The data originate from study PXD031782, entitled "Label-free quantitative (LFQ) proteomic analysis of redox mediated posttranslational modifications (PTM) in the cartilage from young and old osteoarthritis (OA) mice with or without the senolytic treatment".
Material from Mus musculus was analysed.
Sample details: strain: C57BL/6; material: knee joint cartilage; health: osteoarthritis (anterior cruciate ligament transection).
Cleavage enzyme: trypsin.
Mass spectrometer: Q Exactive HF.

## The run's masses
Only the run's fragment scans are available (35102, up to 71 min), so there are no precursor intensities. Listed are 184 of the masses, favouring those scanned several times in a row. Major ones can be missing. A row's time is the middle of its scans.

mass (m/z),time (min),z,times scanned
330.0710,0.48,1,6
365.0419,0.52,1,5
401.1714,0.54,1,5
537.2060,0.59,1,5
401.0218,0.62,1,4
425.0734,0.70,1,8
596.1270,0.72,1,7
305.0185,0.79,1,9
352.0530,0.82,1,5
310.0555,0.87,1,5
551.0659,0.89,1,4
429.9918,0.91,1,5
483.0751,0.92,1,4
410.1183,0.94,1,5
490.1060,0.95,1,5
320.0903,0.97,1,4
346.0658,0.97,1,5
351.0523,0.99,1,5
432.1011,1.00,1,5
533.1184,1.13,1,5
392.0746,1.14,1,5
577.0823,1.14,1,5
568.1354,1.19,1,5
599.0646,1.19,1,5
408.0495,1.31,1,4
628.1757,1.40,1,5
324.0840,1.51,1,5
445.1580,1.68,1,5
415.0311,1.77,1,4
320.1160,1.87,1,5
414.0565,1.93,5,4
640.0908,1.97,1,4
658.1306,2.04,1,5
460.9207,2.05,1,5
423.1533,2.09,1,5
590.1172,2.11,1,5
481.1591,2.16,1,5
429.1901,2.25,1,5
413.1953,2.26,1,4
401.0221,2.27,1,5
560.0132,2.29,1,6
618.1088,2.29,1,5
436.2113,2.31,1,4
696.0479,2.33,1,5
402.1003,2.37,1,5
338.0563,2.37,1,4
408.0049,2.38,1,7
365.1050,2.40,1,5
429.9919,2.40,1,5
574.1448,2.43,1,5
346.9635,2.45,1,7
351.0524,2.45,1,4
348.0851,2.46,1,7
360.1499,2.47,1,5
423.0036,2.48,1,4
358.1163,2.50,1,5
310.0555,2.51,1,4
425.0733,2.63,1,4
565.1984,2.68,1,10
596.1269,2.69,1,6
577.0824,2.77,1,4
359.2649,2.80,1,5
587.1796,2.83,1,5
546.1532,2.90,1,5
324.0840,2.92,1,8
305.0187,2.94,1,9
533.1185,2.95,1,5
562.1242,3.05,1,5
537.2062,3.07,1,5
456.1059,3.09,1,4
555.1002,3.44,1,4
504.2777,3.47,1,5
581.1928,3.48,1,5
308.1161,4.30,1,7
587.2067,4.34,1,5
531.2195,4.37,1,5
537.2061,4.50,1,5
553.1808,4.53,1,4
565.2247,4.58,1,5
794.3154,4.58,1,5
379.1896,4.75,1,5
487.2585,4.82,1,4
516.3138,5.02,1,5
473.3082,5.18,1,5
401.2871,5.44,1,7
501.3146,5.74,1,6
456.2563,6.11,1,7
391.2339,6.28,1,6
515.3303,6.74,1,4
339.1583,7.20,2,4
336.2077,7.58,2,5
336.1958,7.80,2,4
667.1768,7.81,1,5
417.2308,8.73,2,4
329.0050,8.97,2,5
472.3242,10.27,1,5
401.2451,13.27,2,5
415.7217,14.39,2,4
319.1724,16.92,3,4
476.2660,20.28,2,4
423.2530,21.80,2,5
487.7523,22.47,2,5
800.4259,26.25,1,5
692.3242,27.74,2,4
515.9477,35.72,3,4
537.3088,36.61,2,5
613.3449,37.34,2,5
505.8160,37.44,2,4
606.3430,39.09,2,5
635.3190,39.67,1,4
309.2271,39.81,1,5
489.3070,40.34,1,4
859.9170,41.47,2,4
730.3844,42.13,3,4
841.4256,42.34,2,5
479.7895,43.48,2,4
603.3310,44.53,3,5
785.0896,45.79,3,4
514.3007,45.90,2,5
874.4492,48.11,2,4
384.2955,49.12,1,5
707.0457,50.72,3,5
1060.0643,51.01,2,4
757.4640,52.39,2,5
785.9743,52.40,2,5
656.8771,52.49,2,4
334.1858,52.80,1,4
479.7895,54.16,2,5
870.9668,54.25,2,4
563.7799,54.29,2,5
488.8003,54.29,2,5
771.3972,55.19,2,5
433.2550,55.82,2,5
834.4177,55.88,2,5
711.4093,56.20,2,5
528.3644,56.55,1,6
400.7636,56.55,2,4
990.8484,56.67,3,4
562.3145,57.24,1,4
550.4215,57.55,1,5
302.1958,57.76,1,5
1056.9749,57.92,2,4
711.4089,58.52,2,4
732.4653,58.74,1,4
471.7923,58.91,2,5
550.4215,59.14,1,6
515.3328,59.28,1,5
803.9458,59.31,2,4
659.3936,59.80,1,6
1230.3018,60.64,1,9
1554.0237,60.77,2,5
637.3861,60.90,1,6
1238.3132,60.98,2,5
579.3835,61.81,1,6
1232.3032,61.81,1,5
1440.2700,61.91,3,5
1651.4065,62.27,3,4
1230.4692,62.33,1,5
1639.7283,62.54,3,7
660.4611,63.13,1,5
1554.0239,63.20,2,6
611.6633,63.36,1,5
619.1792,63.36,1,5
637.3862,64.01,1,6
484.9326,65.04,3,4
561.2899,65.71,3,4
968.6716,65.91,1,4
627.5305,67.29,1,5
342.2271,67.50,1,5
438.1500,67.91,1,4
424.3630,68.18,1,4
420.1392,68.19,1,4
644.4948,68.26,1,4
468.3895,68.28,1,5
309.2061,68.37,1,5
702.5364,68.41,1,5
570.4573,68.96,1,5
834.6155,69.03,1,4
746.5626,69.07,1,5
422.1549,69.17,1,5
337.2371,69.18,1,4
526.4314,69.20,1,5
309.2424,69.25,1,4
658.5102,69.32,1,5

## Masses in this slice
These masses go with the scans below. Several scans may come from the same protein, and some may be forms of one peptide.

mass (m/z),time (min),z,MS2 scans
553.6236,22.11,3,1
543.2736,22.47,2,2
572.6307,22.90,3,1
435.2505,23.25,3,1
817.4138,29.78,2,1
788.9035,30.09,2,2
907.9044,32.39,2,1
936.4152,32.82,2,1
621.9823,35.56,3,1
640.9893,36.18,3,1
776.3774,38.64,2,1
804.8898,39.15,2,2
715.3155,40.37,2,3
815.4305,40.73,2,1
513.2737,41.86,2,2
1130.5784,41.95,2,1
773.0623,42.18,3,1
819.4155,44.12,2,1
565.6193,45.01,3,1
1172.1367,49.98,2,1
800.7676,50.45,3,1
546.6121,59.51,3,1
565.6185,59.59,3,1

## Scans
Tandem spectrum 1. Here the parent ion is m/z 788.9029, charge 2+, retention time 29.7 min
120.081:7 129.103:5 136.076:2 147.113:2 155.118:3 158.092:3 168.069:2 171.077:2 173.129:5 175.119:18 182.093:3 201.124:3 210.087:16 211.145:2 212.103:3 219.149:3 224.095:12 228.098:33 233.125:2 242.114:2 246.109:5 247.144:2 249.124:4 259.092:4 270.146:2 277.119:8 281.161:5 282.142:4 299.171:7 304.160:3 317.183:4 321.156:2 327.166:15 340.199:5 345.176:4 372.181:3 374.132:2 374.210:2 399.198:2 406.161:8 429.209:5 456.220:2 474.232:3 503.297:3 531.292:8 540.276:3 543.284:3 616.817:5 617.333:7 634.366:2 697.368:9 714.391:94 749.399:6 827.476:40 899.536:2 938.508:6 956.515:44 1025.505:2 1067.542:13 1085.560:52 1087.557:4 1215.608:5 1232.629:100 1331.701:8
Rank 1: GSTVFEELPNKAER
Chance of being right: 99%
From: Lactotransferrin (Ltf, P08071)
Peak assignments:
imm. F 120.081
y1-NH3 158.092
internal TV-CO 173.129
y1 175.119
internal TV 201.124
internal LP 211.145
internal PN 212.103
internal VF-CO 219.149
b3-H2O 228.098
b3 246.109
internal VF 247.144
internal FE-CO 249.124
internal EE 259.092
internal FE 277.119
y2 304.160
a4 317.183
b4-H2O 327.166
internal PNK 340.199
b4 345.176
internal FEE 406.161
b5-H2O 474.232
y4 503.297
internal PNKAE 540.276
y9++ 543.284
y10++ 616.817
y5 617.333
y6-NH3 697.368
y6 714.391
y7 827.476
y8-H2O 938.508
y8 956.515
y9-H2O 1067.542
y9 1085.560
y10-NH3 1215.608
y10 1232.629
y11 1331.701

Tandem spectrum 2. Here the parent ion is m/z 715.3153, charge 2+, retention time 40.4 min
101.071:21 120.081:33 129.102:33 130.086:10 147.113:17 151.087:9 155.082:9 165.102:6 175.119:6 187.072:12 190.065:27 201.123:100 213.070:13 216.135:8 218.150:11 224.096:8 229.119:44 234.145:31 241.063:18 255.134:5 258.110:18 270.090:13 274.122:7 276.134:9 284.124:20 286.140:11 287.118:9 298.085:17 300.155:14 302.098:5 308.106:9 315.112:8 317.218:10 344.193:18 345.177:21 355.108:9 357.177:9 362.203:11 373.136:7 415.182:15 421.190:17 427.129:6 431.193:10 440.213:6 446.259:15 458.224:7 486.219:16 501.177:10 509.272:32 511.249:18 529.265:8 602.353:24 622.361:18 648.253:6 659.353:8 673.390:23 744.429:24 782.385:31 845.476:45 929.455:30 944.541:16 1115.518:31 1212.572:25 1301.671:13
Rank 1: (+57.02)-C(+57.02)PGEFC(+57.02)LFQSK
Chance of being right: 90%
From: Lactotransferrin (Ltf, P08071)
Peak assignments:
imm. Q 101.071
imm. F 120.081
y1-H2O 129.102
y1-NH3 130.086
y1 147.113
a1 190.065
y2-H2O 216.135
y2 234.145
internal PGE 284.124
a2 287.118
b2 315.112
y3-H2O 344.193
y3-NH3 345.177
y3 362.203
internal FC(+57.02)L 421.190
internal PGEF 431.193
b4 501.177
y4 509.272
y5 622.361
y6 782.385
y7 929.455
y9 1115.518
y10 1212.572

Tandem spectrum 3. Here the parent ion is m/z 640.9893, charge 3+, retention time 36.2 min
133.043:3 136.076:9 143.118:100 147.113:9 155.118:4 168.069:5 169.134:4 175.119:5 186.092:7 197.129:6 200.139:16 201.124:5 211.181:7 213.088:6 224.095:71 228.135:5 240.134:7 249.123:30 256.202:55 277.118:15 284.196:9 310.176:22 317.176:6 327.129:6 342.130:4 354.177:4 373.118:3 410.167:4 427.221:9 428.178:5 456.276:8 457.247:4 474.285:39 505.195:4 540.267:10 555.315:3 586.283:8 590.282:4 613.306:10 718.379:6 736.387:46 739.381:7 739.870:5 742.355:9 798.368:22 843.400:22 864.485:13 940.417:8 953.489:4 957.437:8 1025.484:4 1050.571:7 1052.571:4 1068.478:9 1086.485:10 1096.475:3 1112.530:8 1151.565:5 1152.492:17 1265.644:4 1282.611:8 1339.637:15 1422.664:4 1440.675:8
Rank 1: (+57.02)-LLC(+57.02)PDNTWKPVTEYK
Chance of being right: 70%
From: Lactotransferrin (Ltf, P08071), if the peptide is right
Peak assignments:
imm. C(cam) 133.043
imm. Y 136.076
a1 143.118
y1 147.113
a2 256.202
b2 284.196
y2 310.176
internal PDN 327.129
internal C(+57.02)PD 373.118
internal PVTE 427.221
internal PDNT 428.178
y4 540.267
internal PVTEY 590.282
y6-H2O 718.379
y6 736.387
y12++ 739.381
internal PDNTWK 742.355
y7 864.485
y8 1050.571
y10 1265.644
b10 1282.611

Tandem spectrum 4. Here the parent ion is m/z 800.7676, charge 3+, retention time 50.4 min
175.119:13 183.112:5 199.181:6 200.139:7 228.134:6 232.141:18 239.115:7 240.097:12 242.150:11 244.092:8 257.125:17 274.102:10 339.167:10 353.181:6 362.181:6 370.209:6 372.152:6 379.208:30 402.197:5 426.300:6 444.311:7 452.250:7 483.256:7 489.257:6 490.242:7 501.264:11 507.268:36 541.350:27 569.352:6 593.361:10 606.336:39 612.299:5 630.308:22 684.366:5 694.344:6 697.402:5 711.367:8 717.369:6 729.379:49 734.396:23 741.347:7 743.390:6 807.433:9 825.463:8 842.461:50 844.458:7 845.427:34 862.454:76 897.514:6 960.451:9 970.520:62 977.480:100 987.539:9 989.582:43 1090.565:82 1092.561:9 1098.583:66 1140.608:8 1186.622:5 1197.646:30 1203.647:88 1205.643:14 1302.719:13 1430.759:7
Rank 1: (+57.02)-TDKVEVLQQVLLDQQVQFGR
Chance of being right: 70%
From: Lactotransferrin (Ltf, P08071), if the peptide is right
Peak assignments:
y1 175.119
internal QV-CO 200.139
internal QV 228.134
y2 232.141
internal LQ 242.150
internal DQ 244.092
internal QQ 257.125
b2 274.102
y3-NH3 362.181
internal LQQ 370.209
internal DQQ 372.152
y3 379.208
b3 402.197
b4-H2O 483.256
y4-H2O 489.257
y4-NH3 490.242
b4 501.264
y4 507.268
y5 606.336
b5-H2O 612.299
b5 630.308
b6-H2O 711.367
y6-NH3 717.369
b6 729.379
y6 734.396
b7 842.461
y7-NH3 845.427
y7 862.454
y8-NH3 960.451
b8 970.520
y8 977.480
y9 1090.565
b9 1098.583
y10-NH3 1186.622
b10 1197.646
y10 1203.647
y11 1302.719

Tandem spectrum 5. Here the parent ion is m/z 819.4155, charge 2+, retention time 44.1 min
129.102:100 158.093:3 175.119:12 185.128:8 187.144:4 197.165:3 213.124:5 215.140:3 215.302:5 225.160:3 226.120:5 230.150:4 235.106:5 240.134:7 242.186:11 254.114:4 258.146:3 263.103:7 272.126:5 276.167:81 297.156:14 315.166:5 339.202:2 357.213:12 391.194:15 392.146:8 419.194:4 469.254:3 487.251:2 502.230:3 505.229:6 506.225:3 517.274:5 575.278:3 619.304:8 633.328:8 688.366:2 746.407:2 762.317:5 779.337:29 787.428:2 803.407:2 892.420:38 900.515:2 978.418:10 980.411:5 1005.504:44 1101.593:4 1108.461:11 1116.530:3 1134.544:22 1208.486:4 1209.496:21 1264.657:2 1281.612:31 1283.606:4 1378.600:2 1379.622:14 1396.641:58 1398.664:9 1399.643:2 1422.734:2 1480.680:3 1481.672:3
Rank 1: LKDFELLC(+57.02)LDDTR
Chance of being right: 99%
From: Lactotransferrin (Ltf, P08071)
Peak assignments:
y1-NH3 158.093
y1 175.119
b2-NH3 225.160
internal DF-CO 235.106
b2 242.186
internal DF 263.103
y2 276.167
b3-H2O 339.202
b3 357.213
y3 391.194
internal DFE 392.146
b4-NH3 487.251
internal LC(+57.02)LD 502.230
internal DFEL 505.229
y4 506.225
y5 619.304
b5 633.328
b6 746.407
y6 779.337
y7 892.420
y8 1005.504
y9-H2O 1116.530
y9 1134.544
y10 1281.612
y11-NH3 1379.622
y11 1396.641
Likely interfering peptide: TISAYAELVISPSER [z=2] - b2 215.140, y5 575.278, y6 688.366, y7 787.428, y8 900.515

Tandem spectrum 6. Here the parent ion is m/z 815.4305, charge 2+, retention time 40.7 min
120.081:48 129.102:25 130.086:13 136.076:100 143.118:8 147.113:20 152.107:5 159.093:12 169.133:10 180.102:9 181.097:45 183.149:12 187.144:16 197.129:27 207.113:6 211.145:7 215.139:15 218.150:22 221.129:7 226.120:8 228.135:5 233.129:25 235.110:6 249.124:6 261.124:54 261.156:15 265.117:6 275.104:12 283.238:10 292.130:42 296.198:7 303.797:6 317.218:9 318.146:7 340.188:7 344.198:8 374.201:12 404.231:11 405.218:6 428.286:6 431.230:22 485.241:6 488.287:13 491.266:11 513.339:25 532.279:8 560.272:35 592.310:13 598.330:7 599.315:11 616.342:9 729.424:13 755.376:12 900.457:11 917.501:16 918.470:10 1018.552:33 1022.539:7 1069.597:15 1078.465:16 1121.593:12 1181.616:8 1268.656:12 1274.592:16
Rank 1: LTFSYTTSIQNLNK
Chance of being right: 99%
From: Lactotransferrin (Ltf, P08071)
Peak assignments:
imm. F 120.081
y1-H2O 129.102
y1-NH3 130.086
imm. Y 136.076
y1 147.113
a2 187.144
b2-H2O 197.129
b2 215.139
y2 261.156
b3-H2O 344.198
b4-H2O 431.230
y4 488.287
y5-NH3 599.315
y5 616.342
y6 729.424
y8 917.501
y9 1018.552
y10 1181.616
y11 1268.656

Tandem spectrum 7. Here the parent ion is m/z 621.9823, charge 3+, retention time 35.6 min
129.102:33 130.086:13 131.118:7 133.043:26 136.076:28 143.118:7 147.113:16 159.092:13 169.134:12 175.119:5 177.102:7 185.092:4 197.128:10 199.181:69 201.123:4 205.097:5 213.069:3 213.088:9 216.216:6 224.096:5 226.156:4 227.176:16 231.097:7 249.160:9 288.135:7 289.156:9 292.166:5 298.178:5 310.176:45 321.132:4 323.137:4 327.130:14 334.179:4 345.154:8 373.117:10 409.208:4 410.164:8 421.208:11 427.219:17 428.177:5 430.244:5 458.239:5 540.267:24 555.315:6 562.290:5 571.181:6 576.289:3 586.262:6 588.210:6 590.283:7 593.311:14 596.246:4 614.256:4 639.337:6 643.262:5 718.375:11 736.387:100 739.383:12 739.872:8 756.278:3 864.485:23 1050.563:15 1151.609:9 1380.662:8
Rank 1: LLC(+57.02)PDNTWKPVTEYK
Chance of being right: 99%
From: Lactotransferrin (Ltf, P08071)
Peak assignments:
y1-H2O 129.102
y1-NH3 130.086
imm. C(cam) 133.043
imm. Y 136.076
y1 147.113
imm. W 159.092
internal PV-CO 169.134
internal PD-CO 185.092
internal PV 197.128
a2 199.181
internal VT 201.123
internal PD 213.088
internal KP 226.156
b2 227.176
internal TE 231.097
internal TW 288.135
y2-H2O 292.166
internal PVT 298.178
y2 310.176
internal PDN 327.130
internal C(+57.02)PD 373.117
y3-H2O 421.208
internal PVTE 427.219
internal PDNT 428.177
y4 540.267
internal PVTEY 590.283
internal PDNTW 614.256
y5 639.337
y6-H2O 718.375
y6 736.387
y7 864.485
y8 1050.563
y9 1151.609

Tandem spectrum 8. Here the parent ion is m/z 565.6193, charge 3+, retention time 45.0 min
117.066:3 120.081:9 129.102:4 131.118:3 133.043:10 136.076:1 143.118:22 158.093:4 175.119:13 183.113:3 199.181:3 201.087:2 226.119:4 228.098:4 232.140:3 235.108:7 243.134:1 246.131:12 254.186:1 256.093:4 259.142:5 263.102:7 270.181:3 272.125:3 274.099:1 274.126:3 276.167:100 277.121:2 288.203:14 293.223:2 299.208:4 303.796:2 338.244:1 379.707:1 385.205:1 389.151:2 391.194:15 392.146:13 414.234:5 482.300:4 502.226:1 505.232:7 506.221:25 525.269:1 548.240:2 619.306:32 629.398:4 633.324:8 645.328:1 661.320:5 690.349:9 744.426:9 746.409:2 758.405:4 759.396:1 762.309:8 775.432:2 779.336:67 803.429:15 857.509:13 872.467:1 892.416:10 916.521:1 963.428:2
Relative to scan 5, this peptide measures about 57.02 Da heavier. The peaks in common include that scan's y1, y2, y3, y4, y5, y6 and y7. Shifted by that mass: scan 5's b2 to 299.208, b3 to 414.234, b5 to 690.349, b6 to 803.429.
Rank 1: (+57.02)-LKDFELLC(+57.02)LDDTR
Chance of being right: 70%
From: Lactotransferrin (Ltf, P08071), if the peptide is right
Peak assignments:
imm. F 120.081
imm. C(cam) 133.043
a1 143.118
y1-NH3 158.093
y1 175.119
internal DF-CO 235.108
internal EL 243.134
y2-NH3 259.142
internal DF 263.102
y2 276.167
b2 299.208
internal C(+57.02)LD 389.151
y3 391.194
internal DFE 392.146
b3 414.234
internal DFEL 505.232
y4 506.221
y5 619.306
b5 690.349
y6-NH3 762.309
a6 775.432
y6 779.336
b6 803.429
y7 892.416
b7 916.521

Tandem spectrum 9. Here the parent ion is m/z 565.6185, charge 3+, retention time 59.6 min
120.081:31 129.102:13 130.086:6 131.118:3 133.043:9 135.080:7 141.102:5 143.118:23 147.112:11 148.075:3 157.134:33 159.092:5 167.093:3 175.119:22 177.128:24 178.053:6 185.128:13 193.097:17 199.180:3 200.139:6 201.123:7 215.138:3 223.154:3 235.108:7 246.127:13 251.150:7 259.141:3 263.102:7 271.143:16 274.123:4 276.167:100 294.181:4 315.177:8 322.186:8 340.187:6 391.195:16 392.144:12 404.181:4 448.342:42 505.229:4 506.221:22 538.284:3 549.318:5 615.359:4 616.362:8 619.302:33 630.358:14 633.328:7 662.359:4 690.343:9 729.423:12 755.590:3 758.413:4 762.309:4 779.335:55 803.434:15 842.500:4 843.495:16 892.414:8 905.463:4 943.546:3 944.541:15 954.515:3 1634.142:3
Against scan 5, the neutral mass is about 57.02 Da heavier. Shared peaks include scan 5's y1, y2, y3, y4, y5, y6 and y7. Moved by the same mass: scan 5's b5 to 690.343, b6 to 803.434.
Rank 1: (+57.02)-LKDFELLC(+57.02)LDDTR
Chance of being right: 55%
Other candidates: LKDFE(+57.02)LLC(+57.02)LDDTR (5%)
From: Lactotransferrin (Ltf, P08071), if the peptide is right
Peak assignments for the leading candidate:
imm. F 120.081
imm. C(cam) 133.043
b2-H2O++ 141.102
a1 143.118
y1 175.119
internal DF-CO 235.108
internal LC(+57.02)-CO 246.127
y2-NH3 259.141
internal DF 263.102
internal LC(+57.02) 274.123
y2 276.167
y3 391.195
internal DFE 392.144
internal DFEL 505.229
y4 506.221
y5 619.302
b5 690.343
y6-NH3 762.309
y6 779.335
b6 803.434
y7 892.414

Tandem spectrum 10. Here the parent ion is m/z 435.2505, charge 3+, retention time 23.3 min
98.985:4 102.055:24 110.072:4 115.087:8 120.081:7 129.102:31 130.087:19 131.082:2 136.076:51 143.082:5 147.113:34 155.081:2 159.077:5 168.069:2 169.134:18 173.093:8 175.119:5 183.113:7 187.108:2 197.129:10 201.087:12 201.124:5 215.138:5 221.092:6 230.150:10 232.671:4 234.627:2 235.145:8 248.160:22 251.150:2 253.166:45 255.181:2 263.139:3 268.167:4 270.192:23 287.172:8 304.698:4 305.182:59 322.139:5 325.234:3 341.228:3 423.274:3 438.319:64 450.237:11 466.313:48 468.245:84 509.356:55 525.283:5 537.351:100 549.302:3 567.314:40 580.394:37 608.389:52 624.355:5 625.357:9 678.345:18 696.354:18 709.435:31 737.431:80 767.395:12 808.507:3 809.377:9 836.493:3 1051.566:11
Rank 1: LRPVAAEVYGTK
Chance of being right: 99%
From: Lactotransferrin (Ltf, P08071)
Peak assignments:
imm. E 102.055
internal AA-CO 115.087
y1-H2O 129.102
y1-NH3 130.087
internal GT-CO 131.082
imm. Y 136.076
internal AA 143.082
y1 147.113
internal GT 159.077
internal PV-CO 169.134
internal AE-CO 173.093
b3-H2O++ 175.119
internal PV 197.129
internal AE 201.087
internal YG 221.092
y2-H2O 230.150
y4++ 234.627
internal VY-CO 235.145
y2 248.160
b2-NH3 253.166
internal VY 263.139
internal PVA 268.167
b2 270.192
y3-H2O 287.172
b6++ 304.698
y3 305.182
internal YGT 322.139
a4 438.319
y4-H2O 450.237
b4 466.313
y4 468.245
a5 509.356
b5 537.351
y5-H2O 549.302
y5 567.314
a6 580.394
b6 608.389
y6-H2O 678.345
y6 696.354
a7 709.435
b7 737.431
y7 767.395
a8 808.507
b8 836.493

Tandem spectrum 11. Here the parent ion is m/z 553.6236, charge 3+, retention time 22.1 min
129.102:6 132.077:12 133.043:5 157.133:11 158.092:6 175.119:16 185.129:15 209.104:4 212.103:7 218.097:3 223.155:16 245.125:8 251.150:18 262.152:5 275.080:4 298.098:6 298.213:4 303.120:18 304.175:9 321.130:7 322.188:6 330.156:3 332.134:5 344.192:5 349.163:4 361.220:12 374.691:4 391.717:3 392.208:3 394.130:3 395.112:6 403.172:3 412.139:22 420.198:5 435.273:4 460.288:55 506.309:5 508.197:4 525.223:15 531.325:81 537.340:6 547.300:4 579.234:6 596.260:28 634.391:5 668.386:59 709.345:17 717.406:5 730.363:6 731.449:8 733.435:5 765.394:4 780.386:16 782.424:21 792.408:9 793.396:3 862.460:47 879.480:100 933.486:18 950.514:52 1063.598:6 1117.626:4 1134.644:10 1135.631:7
Rank 1: NC(+57.02)HLAIAPNHAVVSR
Chance of being right: 99%
From: Lactotransferrin (Ltf, P08071)
Peak assignments:
imm. C(cam) 133.043
internal LA-CO 157.133
y1-NH3 158.092
y1 175.119
internal LA 185.129
internal HA 209.104
internal PN 212.103
internal HL-CO 223.155
y2-NH3 245.125
internal HL 251.150
y2 262.152
b2 275.080
internal C(+57.02)H 298.098
internal LAI 298.213
internal HLA 322.188
y3-NH3 344.192
internal PNH 349.163
y3 361.220
y7++ 391.717
b3-H2O 394.130
b3-NH3 395.112
b3 412.139
internal APNH 420.198
internal HLAI 435.273
y4 460.288
b4-NH3 508.197
b4 525.223
y5 531.325
b5-NH3 579.234
b5 596.260
y6 668.386
b6 709.345
y7-NH3 765.394
b7 780.386
y7 782.424
y8-NH3 862.460
y8 879.480
y9-NH3 933.486
y9 950.514
y10 1063.598
y11-NH3 1117.626
y11 1134.644

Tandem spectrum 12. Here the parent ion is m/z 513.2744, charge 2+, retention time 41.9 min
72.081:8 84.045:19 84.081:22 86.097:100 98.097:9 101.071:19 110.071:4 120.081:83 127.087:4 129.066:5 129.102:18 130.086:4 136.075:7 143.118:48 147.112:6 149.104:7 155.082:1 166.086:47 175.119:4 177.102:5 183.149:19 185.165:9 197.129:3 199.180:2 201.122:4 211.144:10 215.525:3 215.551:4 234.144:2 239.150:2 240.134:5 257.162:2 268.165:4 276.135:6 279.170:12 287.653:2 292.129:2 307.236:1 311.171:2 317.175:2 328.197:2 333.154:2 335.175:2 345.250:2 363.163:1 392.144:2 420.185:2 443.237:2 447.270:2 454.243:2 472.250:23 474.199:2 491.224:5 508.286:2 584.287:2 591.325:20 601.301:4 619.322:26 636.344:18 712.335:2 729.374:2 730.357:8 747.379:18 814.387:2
Rank 1: KQASGFQLF
Chance of being right: 99%
From: Lactotransferrin (Ltf, P08071)
Peak assignments:
imm. Q-NH3 84.045
imm. K-NH3 84.081
imm. L/I 86.097
imm. Q 101.071
imm. F 120.081
y1 166.086
b2-H2O 239.150
b2-NH3 240.134
b2 257.162
internal FQ 276.135
y2 279.170
internal SGF 292.129
b3-NH3 311.171
b3 328.197
internal GFQ 333.154
internal SGFQ 420.185
b5-H2O 454.243
b5 472.250
a6 591.325
b6-H2O 601.301
b6 619.322
b7-H2O 729.374
b7-NH3 730.357
b7 747.379

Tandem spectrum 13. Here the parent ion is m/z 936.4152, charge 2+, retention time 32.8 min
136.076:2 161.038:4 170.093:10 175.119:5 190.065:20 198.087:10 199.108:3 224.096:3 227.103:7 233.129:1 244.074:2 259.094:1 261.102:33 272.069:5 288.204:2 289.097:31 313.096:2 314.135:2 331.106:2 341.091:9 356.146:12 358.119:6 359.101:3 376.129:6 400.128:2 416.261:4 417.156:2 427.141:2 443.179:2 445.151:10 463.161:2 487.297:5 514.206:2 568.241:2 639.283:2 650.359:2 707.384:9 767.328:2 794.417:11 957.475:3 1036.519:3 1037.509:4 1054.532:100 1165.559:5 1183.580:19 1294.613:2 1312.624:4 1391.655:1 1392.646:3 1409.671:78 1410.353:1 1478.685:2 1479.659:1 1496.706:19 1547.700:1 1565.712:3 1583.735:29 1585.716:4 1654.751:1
Rank 1: (+57.02)-C(+57.02)ASSPEEPYSGYAGALR
Chance of being right: 65%
From: Lactotransferrin (Ltf, P08071), if the peptide is right
Peak assignments:
imm. Y 136.076
y1 175.119
a1 190.065
internal PE-CO 199.108
internal PE 227.103
internal EE 259.094
a2 261.102
y2 288.204
b2 289.097
internal SPE 314.135
internal PEE 356.146
b3-H2O 358.119
b3 376.129
y4 416.261
internal SPEE 443.179
b4-H2O 445.151
b4 463.161
y5 487.297
internal PYSGY 568.241
y6 650.359
y7 707.384
y8 794.417
y9 957.475
y10-H2O 1036.519
y10-NH3 1037.509
y10 1054.532
y11-H2O 1165.559
y11 1183.580
y12-H2O 1294.613
y12 1312.624
y13-H2O 1391.655
y13-NH3 1392.646
y13 1409.671
y14-H2O 1478.685
y14-NH3 1479.659
y14 1496.706
y15-H2O 1565.712
y15 1583.735
y16 1654.751

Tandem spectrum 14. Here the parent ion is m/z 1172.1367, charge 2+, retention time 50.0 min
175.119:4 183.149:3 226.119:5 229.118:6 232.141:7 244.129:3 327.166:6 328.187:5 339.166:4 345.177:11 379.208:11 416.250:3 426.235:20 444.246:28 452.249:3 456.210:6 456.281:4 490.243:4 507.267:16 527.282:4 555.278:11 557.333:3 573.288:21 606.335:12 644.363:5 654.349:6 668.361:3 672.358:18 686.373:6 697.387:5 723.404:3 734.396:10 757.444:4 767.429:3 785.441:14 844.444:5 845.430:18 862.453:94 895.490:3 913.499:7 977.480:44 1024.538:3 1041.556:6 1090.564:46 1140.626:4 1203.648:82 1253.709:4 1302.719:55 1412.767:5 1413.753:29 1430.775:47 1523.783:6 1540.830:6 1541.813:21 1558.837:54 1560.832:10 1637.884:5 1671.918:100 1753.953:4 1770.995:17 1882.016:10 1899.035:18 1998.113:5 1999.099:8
Rank 1: TDKVEVLQQVLLDQQVQFGR
Chance of being right: 99%
From: Lactotransferrin (Ltf, P08071)
Peak assignments:
y1 175.119
internal VE 229.118
y2 232.141
internal DK 244.129
b3-H2O 327.166
internal VEV 328.187
b3 345.177
y3 379.208
a4 416.250
b4-H2O 426.235
b4 444.246
internal KVEV 456.281
y4-NH3 490.243
y4 507.267
b5-H2O 555.278
b5 573.288
y5 606.335
a6 644.363
b6-H2O 654.349
b6 672.358
y6 734.396
a7 757.444
b7-H2O 767.429
b7 785.441
y7-NH3 845.430
y7 862.453
b8-H2O 895.490
b8 913.499
y8 977.480
b9-NH3 1024.538
b9 1041.556
y9 1090.564
b10 1140.626
y10 1203.648
b11 1253.709
y11 1302.719
y12-H2O 1412.767
y12-NH3 1413.753
y12 1430.775
y13-H2O 1540.830
y13-NH3 1541.813
y13 1558.837
y14 1671.918
y15-NH3 1753.953
y15 1770.995
y16-H2O 1882.016
y17 1999.099

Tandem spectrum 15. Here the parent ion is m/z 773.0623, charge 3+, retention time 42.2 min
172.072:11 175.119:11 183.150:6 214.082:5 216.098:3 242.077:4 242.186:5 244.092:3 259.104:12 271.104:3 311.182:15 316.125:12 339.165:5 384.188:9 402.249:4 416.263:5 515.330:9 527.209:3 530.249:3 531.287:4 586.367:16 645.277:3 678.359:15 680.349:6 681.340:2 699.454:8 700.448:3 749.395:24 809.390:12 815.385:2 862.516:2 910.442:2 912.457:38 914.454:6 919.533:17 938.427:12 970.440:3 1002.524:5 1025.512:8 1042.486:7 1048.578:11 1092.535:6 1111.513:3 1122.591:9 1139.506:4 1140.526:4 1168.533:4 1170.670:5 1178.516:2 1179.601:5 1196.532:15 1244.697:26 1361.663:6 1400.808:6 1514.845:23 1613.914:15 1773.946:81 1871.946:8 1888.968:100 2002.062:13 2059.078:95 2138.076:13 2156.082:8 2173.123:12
Rank 1: (+57.02)-SNGLDC(+57.02)VNRPVEGYLAVAAVR
Chance of being right: 85%
From: Lactotransferrin (Ltf, P08071)
Peak assignments:
internal NG 172.072
y1 175.119
b2-NH3 242.077
b2 259.104
b3 316.125
y4 416.263
y5 515.330
b5-NH3 527.209
internal C(+57.02)VNR 530.249
y6 586.367
y7 699.454
y8 862.516
y9 919.533
y10 1048.578
y12 1244.697
y13 1400.808
y14 1514.845
y15 1613.914
y16 1773.946
y17-NH3 1871.946
y17 1888.968
y18 2002.062
y19 2059.078
y20-NH3 2156.082
y20 2173.123

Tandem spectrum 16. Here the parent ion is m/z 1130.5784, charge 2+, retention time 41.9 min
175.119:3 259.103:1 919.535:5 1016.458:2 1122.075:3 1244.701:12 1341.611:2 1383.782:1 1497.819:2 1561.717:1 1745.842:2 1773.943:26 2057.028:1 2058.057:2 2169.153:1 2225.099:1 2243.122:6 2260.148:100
Against scan 15, the neutral mass is about 57.02 Da lighter. Recurring here: that scan's y1, y9, y12 and y16. Moved by the same mass: that scan's b3 to 259.103.
Rank 1: SNGLDC(+57.02)VNRPVEGYLAVAAVR
Chance of being right: 90%
From: Lactotransferrin (Ltf, P08071)
Peak assignments:
y1 175.119
b3 259.103
y9 919.535
b9 1016.458
precursor-NH3++ 1122.075
y12 1244.701
b12 1341.611
y13-NH3 1383.782
y14-NH3 1497.819
b14 1561.717
b16 1745.842
y16 1773.943
precursor 2260.148

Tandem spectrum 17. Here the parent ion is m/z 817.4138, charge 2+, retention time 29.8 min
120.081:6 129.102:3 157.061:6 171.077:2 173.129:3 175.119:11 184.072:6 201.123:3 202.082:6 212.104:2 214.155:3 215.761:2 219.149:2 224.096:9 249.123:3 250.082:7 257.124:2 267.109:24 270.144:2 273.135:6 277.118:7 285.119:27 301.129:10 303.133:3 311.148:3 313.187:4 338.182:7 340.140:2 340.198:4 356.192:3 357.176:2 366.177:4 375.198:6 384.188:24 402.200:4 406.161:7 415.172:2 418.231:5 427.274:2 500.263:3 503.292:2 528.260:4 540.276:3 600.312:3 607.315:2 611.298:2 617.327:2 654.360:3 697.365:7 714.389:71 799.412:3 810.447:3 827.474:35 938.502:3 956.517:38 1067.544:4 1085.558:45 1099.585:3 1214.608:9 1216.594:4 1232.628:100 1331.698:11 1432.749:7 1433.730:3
Against scan 1, the neutral mass is about 57.02 Da heavier. The peaks in common include scan 1's y1, y4, y6, y7, y8, y9, y10 and y11. Shifted by that mass: scan 1's b3 to 303.133, b4 to 402.200.
Rank 1: (+57.02)-GSTVFEELPNKAER
Chance of being right: 70%
From: Lactotransferrin (Ltf, P08071), if the peptide is right
Peak assignments:
imm. F 120.081
internal TV-CO 173.129
y1 175.119
b2-H2O 184.072
internal TV 201.123
b2 202.082
internal PN 212.104
internal FE-CO 249.123
internal FE 277.118
b3-H2O 285.119
b3 303.133
internal PNK 340.198
y3 375.198
b4-H2O 384.188
b4 402.200
internal FEE 406.161
y4 503.292
internal PNKAE 540.276
y5-NH3 600.312
y6-NH3 697.365
y6 714.389
y7-NH3 810.447
y7 827.474
y8-H2O 938.502
y8 956.517
y9-H2O 1067.544
y9 1085.558
y10-H2O 1214.608
y10 1232.628
y11 1331.698
y12 1432.749

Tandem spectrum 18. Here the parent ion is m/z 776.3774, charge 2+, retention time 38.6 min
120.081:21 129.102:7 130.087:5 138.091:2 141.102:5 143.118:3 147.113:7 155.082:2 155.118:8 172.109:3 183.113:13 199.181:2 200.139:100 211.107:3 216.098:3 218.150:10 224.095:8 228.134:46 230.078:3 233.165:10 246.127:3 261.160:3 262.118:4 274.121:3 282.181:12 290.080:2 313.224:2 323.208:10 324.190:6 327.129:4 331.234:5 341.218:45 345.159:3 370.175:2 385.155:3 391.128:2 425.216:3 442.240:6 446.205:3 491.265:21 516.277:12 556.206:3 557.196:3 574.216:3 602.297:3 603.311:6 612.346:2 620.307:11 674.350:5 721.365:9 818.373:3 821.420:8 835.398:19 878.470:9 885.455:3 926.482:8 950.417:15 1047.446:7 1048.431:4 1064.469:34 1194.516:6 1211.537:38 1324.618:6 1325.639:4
Rank 1: NLLFNDNTEC(+57.02)LAK
Chance of being right: 99%
From: Lactotransferrin (Ltf, P08071)
Peak assignments:
imm. F 120.081
y1-H2O 129.102
y1-NH3 130.087
y1 147.113
a2 200.139
b2-NH3 211.107
internal NT 216.098
y2 218.150
b2 228.134
internal ND 230.078
internal LF-CO 233.165
internal C(+57.02)L-CO 246.127
internal LF 261.160
internal FN 262.118
internal C(+57.02)L 274.121
internal EC(+57.02) 290.080
a3 313.224
b3-H2O 323.208
b3-NH3 324.190
y3 331.234
b3 341.218
internal C(+57.02)LA 345.159
internal TEC(+57.02) 391.128
y4 491.265
y5-H2O 602.297
y5 620.307
y7-NH3 818.373
y7 835.398
y8 950.417
y9-NH3 1047.446
y9 1064.469
y10-NH3 1194.516
y10 1211.537
y11 1324.618

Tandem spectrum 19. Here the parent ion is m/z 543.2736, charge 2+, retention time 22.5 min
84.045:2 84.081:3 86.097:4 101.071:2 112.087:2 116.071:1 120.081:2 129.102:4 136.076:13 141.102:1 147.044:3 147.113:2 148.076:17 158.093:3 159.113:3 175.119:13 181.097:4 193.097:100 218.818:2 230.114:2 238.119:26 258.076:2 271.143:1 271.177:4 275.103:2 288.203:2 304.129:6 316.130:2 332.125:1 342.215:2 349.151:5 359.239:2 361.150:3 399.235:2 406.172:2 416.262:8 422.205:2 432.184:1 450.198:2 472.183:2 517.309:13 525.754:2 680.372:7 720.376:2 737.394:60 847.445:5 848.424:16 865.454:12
Rank 1: (+57.02)-YQGYTGALR
Chance of being right: 85%
From: Lactotransferrin (Ltf, P08071)
Peak assignments:
imm. Q-NH3 84.045
imm. L/I 86.097
imm. Q 101.071
imm. R-NH3 112.087
imm. Y 136.076
y1-NH3 158.093
y1 175.119
a1 193.097
internal TGA 230.114
y2-NH3 271.177
y2 288.203
b2-NH3 332.125
y3-NH3 342.215
b2 349.151
y3 359.239
y4-NH3 399.235
b3 406.172
y4 416.262
internal QGYT 450.198
y5 517.309
y6 680.372
y7 737.394
y8-H2O 847.445
y8-NH3 848.424
y8 865.454

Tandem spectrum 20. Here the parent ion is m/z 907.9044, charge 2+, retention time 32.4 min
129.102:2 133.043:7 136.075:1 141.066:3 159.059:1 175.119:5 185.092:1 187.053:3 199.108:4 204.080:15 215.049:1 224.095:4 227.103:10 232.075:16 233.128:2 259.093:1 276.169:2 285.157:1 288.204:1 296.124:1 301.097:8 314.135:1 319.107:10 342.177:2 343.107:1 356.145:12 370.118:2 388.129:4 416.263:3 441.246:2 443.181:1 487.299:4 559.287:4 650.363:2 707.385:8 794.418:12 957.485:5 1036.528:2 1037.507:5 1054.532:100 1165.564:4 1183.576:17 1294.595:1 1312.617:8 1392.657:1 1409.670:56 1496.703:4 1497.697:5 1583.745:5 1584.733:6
Rank 1: C(+57.02)ASSPEEPYSGYAGALR
Chance of being right: 99%
From: Lactotransferrin (Ltf, P08071)
Peak assignments:
a1 133.043
imm. Y 136.075
y1 175.119
internal SP 185.092
internal PE-CO 199.108
a2 204.080
internal PE 227.103
b2 232.075
internal EE 259.093
y2 288.204
internal SPE-H2O 296.124
b3-H2O 301.097
internal SPE 314.135
b3 319.107
internal PEE 356.145
b4-H2O 388.129
y4 416.263
internal SPEE 443.181
y5 487.299
y6 650.363
y7 707.385
y8 794.418
y9 957.485
y10-H2O 1036.528
y10-NH3 1037.507
y10 1054.532
y11-H2O 1165.564
y11 1183.576
y12 1312.617
y13-NH3 1392.657
y13 1409.670
y14 1496.703
y14 13C 1497.697
y15 1583.745

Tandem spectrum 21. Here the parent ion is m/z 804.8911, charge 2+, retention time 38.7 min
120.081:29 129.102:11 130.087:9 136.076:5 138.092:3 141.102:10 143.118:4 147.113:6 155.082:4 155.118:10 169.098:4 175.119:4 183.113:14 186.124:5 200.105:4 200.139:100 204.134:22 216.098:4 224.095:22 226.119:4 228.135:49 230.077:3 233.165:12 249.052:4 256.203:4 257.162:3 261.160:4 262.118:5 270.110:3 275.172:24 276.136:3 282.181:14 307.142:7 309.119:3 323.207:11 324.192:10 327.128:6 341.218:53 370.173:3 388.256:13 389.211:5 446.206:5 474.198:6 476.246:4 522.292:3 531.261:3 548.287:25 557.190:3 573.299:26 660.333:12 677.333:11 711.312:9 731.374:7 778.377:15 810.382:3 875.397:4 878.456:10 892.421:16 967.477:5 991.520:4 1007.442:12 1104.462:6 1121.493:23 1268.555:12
Rank 1: unassigned

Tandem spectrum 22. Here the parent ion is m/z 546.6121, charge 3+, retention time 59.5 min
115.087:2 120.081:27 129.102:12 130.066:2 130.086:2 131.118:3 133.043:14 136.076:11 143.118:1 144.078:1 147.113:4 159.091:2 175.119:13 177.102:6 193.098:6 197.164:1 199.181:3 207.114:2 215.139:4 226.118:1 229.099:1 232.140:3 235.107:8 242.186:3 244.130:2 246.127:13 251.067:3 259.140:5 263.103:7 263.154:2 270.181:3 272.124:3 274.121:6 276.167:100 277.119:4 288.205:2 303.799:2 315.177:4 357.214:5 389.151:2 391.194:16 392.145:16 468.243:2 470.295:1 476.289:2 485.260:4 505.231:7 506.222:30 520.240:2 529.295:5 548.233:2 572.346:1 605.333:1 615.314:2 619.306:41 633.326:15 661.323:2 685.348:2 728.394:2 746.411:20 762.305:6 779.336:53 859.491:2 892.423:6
The same neutral mass as scan 5, at another charge, but 15 min later. Recurring here: scan 5's b6, y1, y2, y3, y4, y5, y6 and y7.
Rank 1: LKDFELLC(+57.02)LDDTR
Chance of being right: 99%
From: Lactotransferrin (Ltf, P08071)
Peak assignments:
imm. F 120.081
imm. C(cam) 133.043
y1 175.119
internal DF-CO 235.107
b2 242.186
b4-NH3++ 244.130
internal LC(+57.02)-CO 246.127
y2-NH3 259.140
internal DF 263.103
internal LC(+57.02) 274.121
y2 276.167
internal FE 277.119
b3 357.214
internal C(+57.02)LD 389.151
y3 391.194
internal DFE 392.145
internal DFEL 505.231
y4 506.222
internal KDFE 520.240
a5 605.333
b5-H2O 615.314
y5 619.306
b5 633.326
b6-H2O 728.394
b6 746.411
y6-NH3 762.305
y6 779.336
b7 859.491
y7 892.423

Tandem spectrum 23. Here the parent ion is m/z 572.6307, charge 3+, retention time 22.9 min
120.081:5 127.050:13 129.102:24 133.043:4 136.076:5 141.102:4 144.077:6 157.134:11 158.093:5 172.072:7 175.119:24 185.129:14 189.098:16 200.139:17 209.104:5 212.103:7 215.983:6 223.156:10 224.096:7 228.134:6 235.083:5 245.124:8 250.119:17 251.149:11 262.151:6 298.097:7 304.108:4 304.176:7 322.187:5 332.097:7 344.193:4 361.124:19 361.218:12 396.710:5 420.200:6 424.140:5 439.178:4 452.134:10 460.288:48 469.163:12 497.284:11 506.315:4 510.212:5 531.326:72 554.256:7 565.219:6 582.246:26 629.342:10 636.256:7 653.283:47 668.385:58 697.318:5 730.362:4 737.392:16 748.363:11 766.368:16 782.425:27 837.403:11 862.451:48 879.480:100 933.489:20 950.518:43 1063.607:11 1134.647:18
Compared with scan 11, this peptide measures about 57.02 Da heavier. Shared peaks include scan 11's y4, y5, y6, y7, y8, y9, y10 and y11. Moved by the same mass: scan 11's b3 to 469.163, b4 to 582.246, b5 to 653.283, b6 to 766.368, b7 to 837.403.
Rank 1: (+57.02)-NC(+57.02)HLAIAPNHAVVSR
Chance of being right: 85%
From: Lactotransferrin (Ltf, P08071)
Peak assignments:
imm. C(cam) 133.043
a1 144.077
internal LA-CO 157.134
y1-NH3 158.093
b1 172.072
y1 175.119
internal LA 185.129
internal HA 209.104
internal PN 212.103
internal HL-CO 223.156
b3++ 235.083
y2-NH3 245.124
internal HL 251.149
y2 262.151
internal C(+57.02)H 298.097
a2 304.108
internal HLA 322.187
y3-NH3 344.193
y3 361.218
internal APNH 420.200
b3-NH3 452.134
y4 460.288
b3 469.163
y5 531.326
b4-NH3 565.219
b4 582.246
b5-NH3 636.256
b5 653.283
y6 668.385
b6-H2O 748.363
b6 766.368
y7 782.425
b7 837.403
y8-NH3 862.451
y8 879.480
y9-NH3 933.489
y9 950.518
y10 1063.607
y11 1134.647

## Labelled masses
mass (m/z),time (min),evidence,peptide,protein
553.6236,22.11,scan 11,NC(+57.02)HLAIAPNHAVVSR,Ltf
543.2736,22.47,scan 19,(+57.02)-YQGYTGALR,Ltf
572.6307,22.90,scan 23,(+57.02)-NC(+57.02)HLAIAPNHAVVSR,Ltf
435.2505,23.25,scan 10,LRPVAAEVYGTK,Ltf
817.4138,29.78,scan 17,(+57.02)-GSTVFEELPNKAER (uncertain),"Ltf, if the peptide is right"
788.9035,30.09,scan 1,GSTVFEELPNKAER,Ltf
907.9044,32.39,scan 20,C(+57.02)ASSPEEPYSGYAGALR,Ltf
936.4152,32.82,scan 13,(+57.02)-C(+57.02)ASSPEEPYSGYAGALR (uncertain),"Ltf, if the peptide is right"
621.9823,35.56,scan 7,LLC(+57.02)PDNTWKPVTEYK,Ltf
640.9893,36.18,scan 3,(+57.02)-LLC(+57.02)PDNTWKPVTEYK (uncertain),"Ltf, if the peptide is right"
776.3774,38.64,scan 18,NLLFNDNTEC(+57.02)LAK,Ltf
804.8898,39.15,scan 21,not assigned,-
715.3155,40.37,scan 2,(+57.02)-C(+57.02)PGEFC(+57.02)LFQSK,Ltf
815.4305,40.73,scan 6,LTFSYTTSIQNLNK,Ltf
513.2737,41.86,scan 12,KQASGFQLF,Ltf
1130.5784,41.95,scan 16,SNGLDC(+57.02)VNRPVEGYLAVAAVR,Ltf
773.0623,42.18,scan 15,(+57.02)-SNGLDC(+57.02)VNRPVEGYLAVAAVR,Ltf
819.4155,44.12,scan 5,LKDFELLC(+57.02)LDDTR,Ltf
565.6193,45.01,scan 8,(+57.02)-LKDFELLC(+57.02)LDDTR (uncertain),"Ltf, if the peptide is right"
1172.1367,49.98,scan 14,TDKVEVLQQVLLDQQVQFGR,Ltf
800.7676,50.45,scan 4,(+57.02)-TDKVEVLQQVLLDQQVQFGR (uncertain),"Ltf, if the peptide is right"
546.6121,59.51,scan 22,LKDFELLC(+57.02)LDDTR,Ltf
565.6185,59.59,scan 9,(+57.02)-LKDFELLC(+57.02)LDDTR (uncertain),"Ltf, if the peptide is right"

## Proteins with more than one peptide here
- Scans 1, 2, 5, 6, 7, 10, 11, 12, 14, 15, 16, 18, 19, 20, 22 and 23: 13 peptides of Lactotransferrin (Ltf, P08071). These scans cover residues 92-103, 199-215, 229-242, 247-261, 299-307, 338-351, 438-458, 541-549, 584-596, 604-638, 643-653 and 656-668 of its 707 residues. Scans 3, 4, 8, 9, 13 and 17 may belong here too.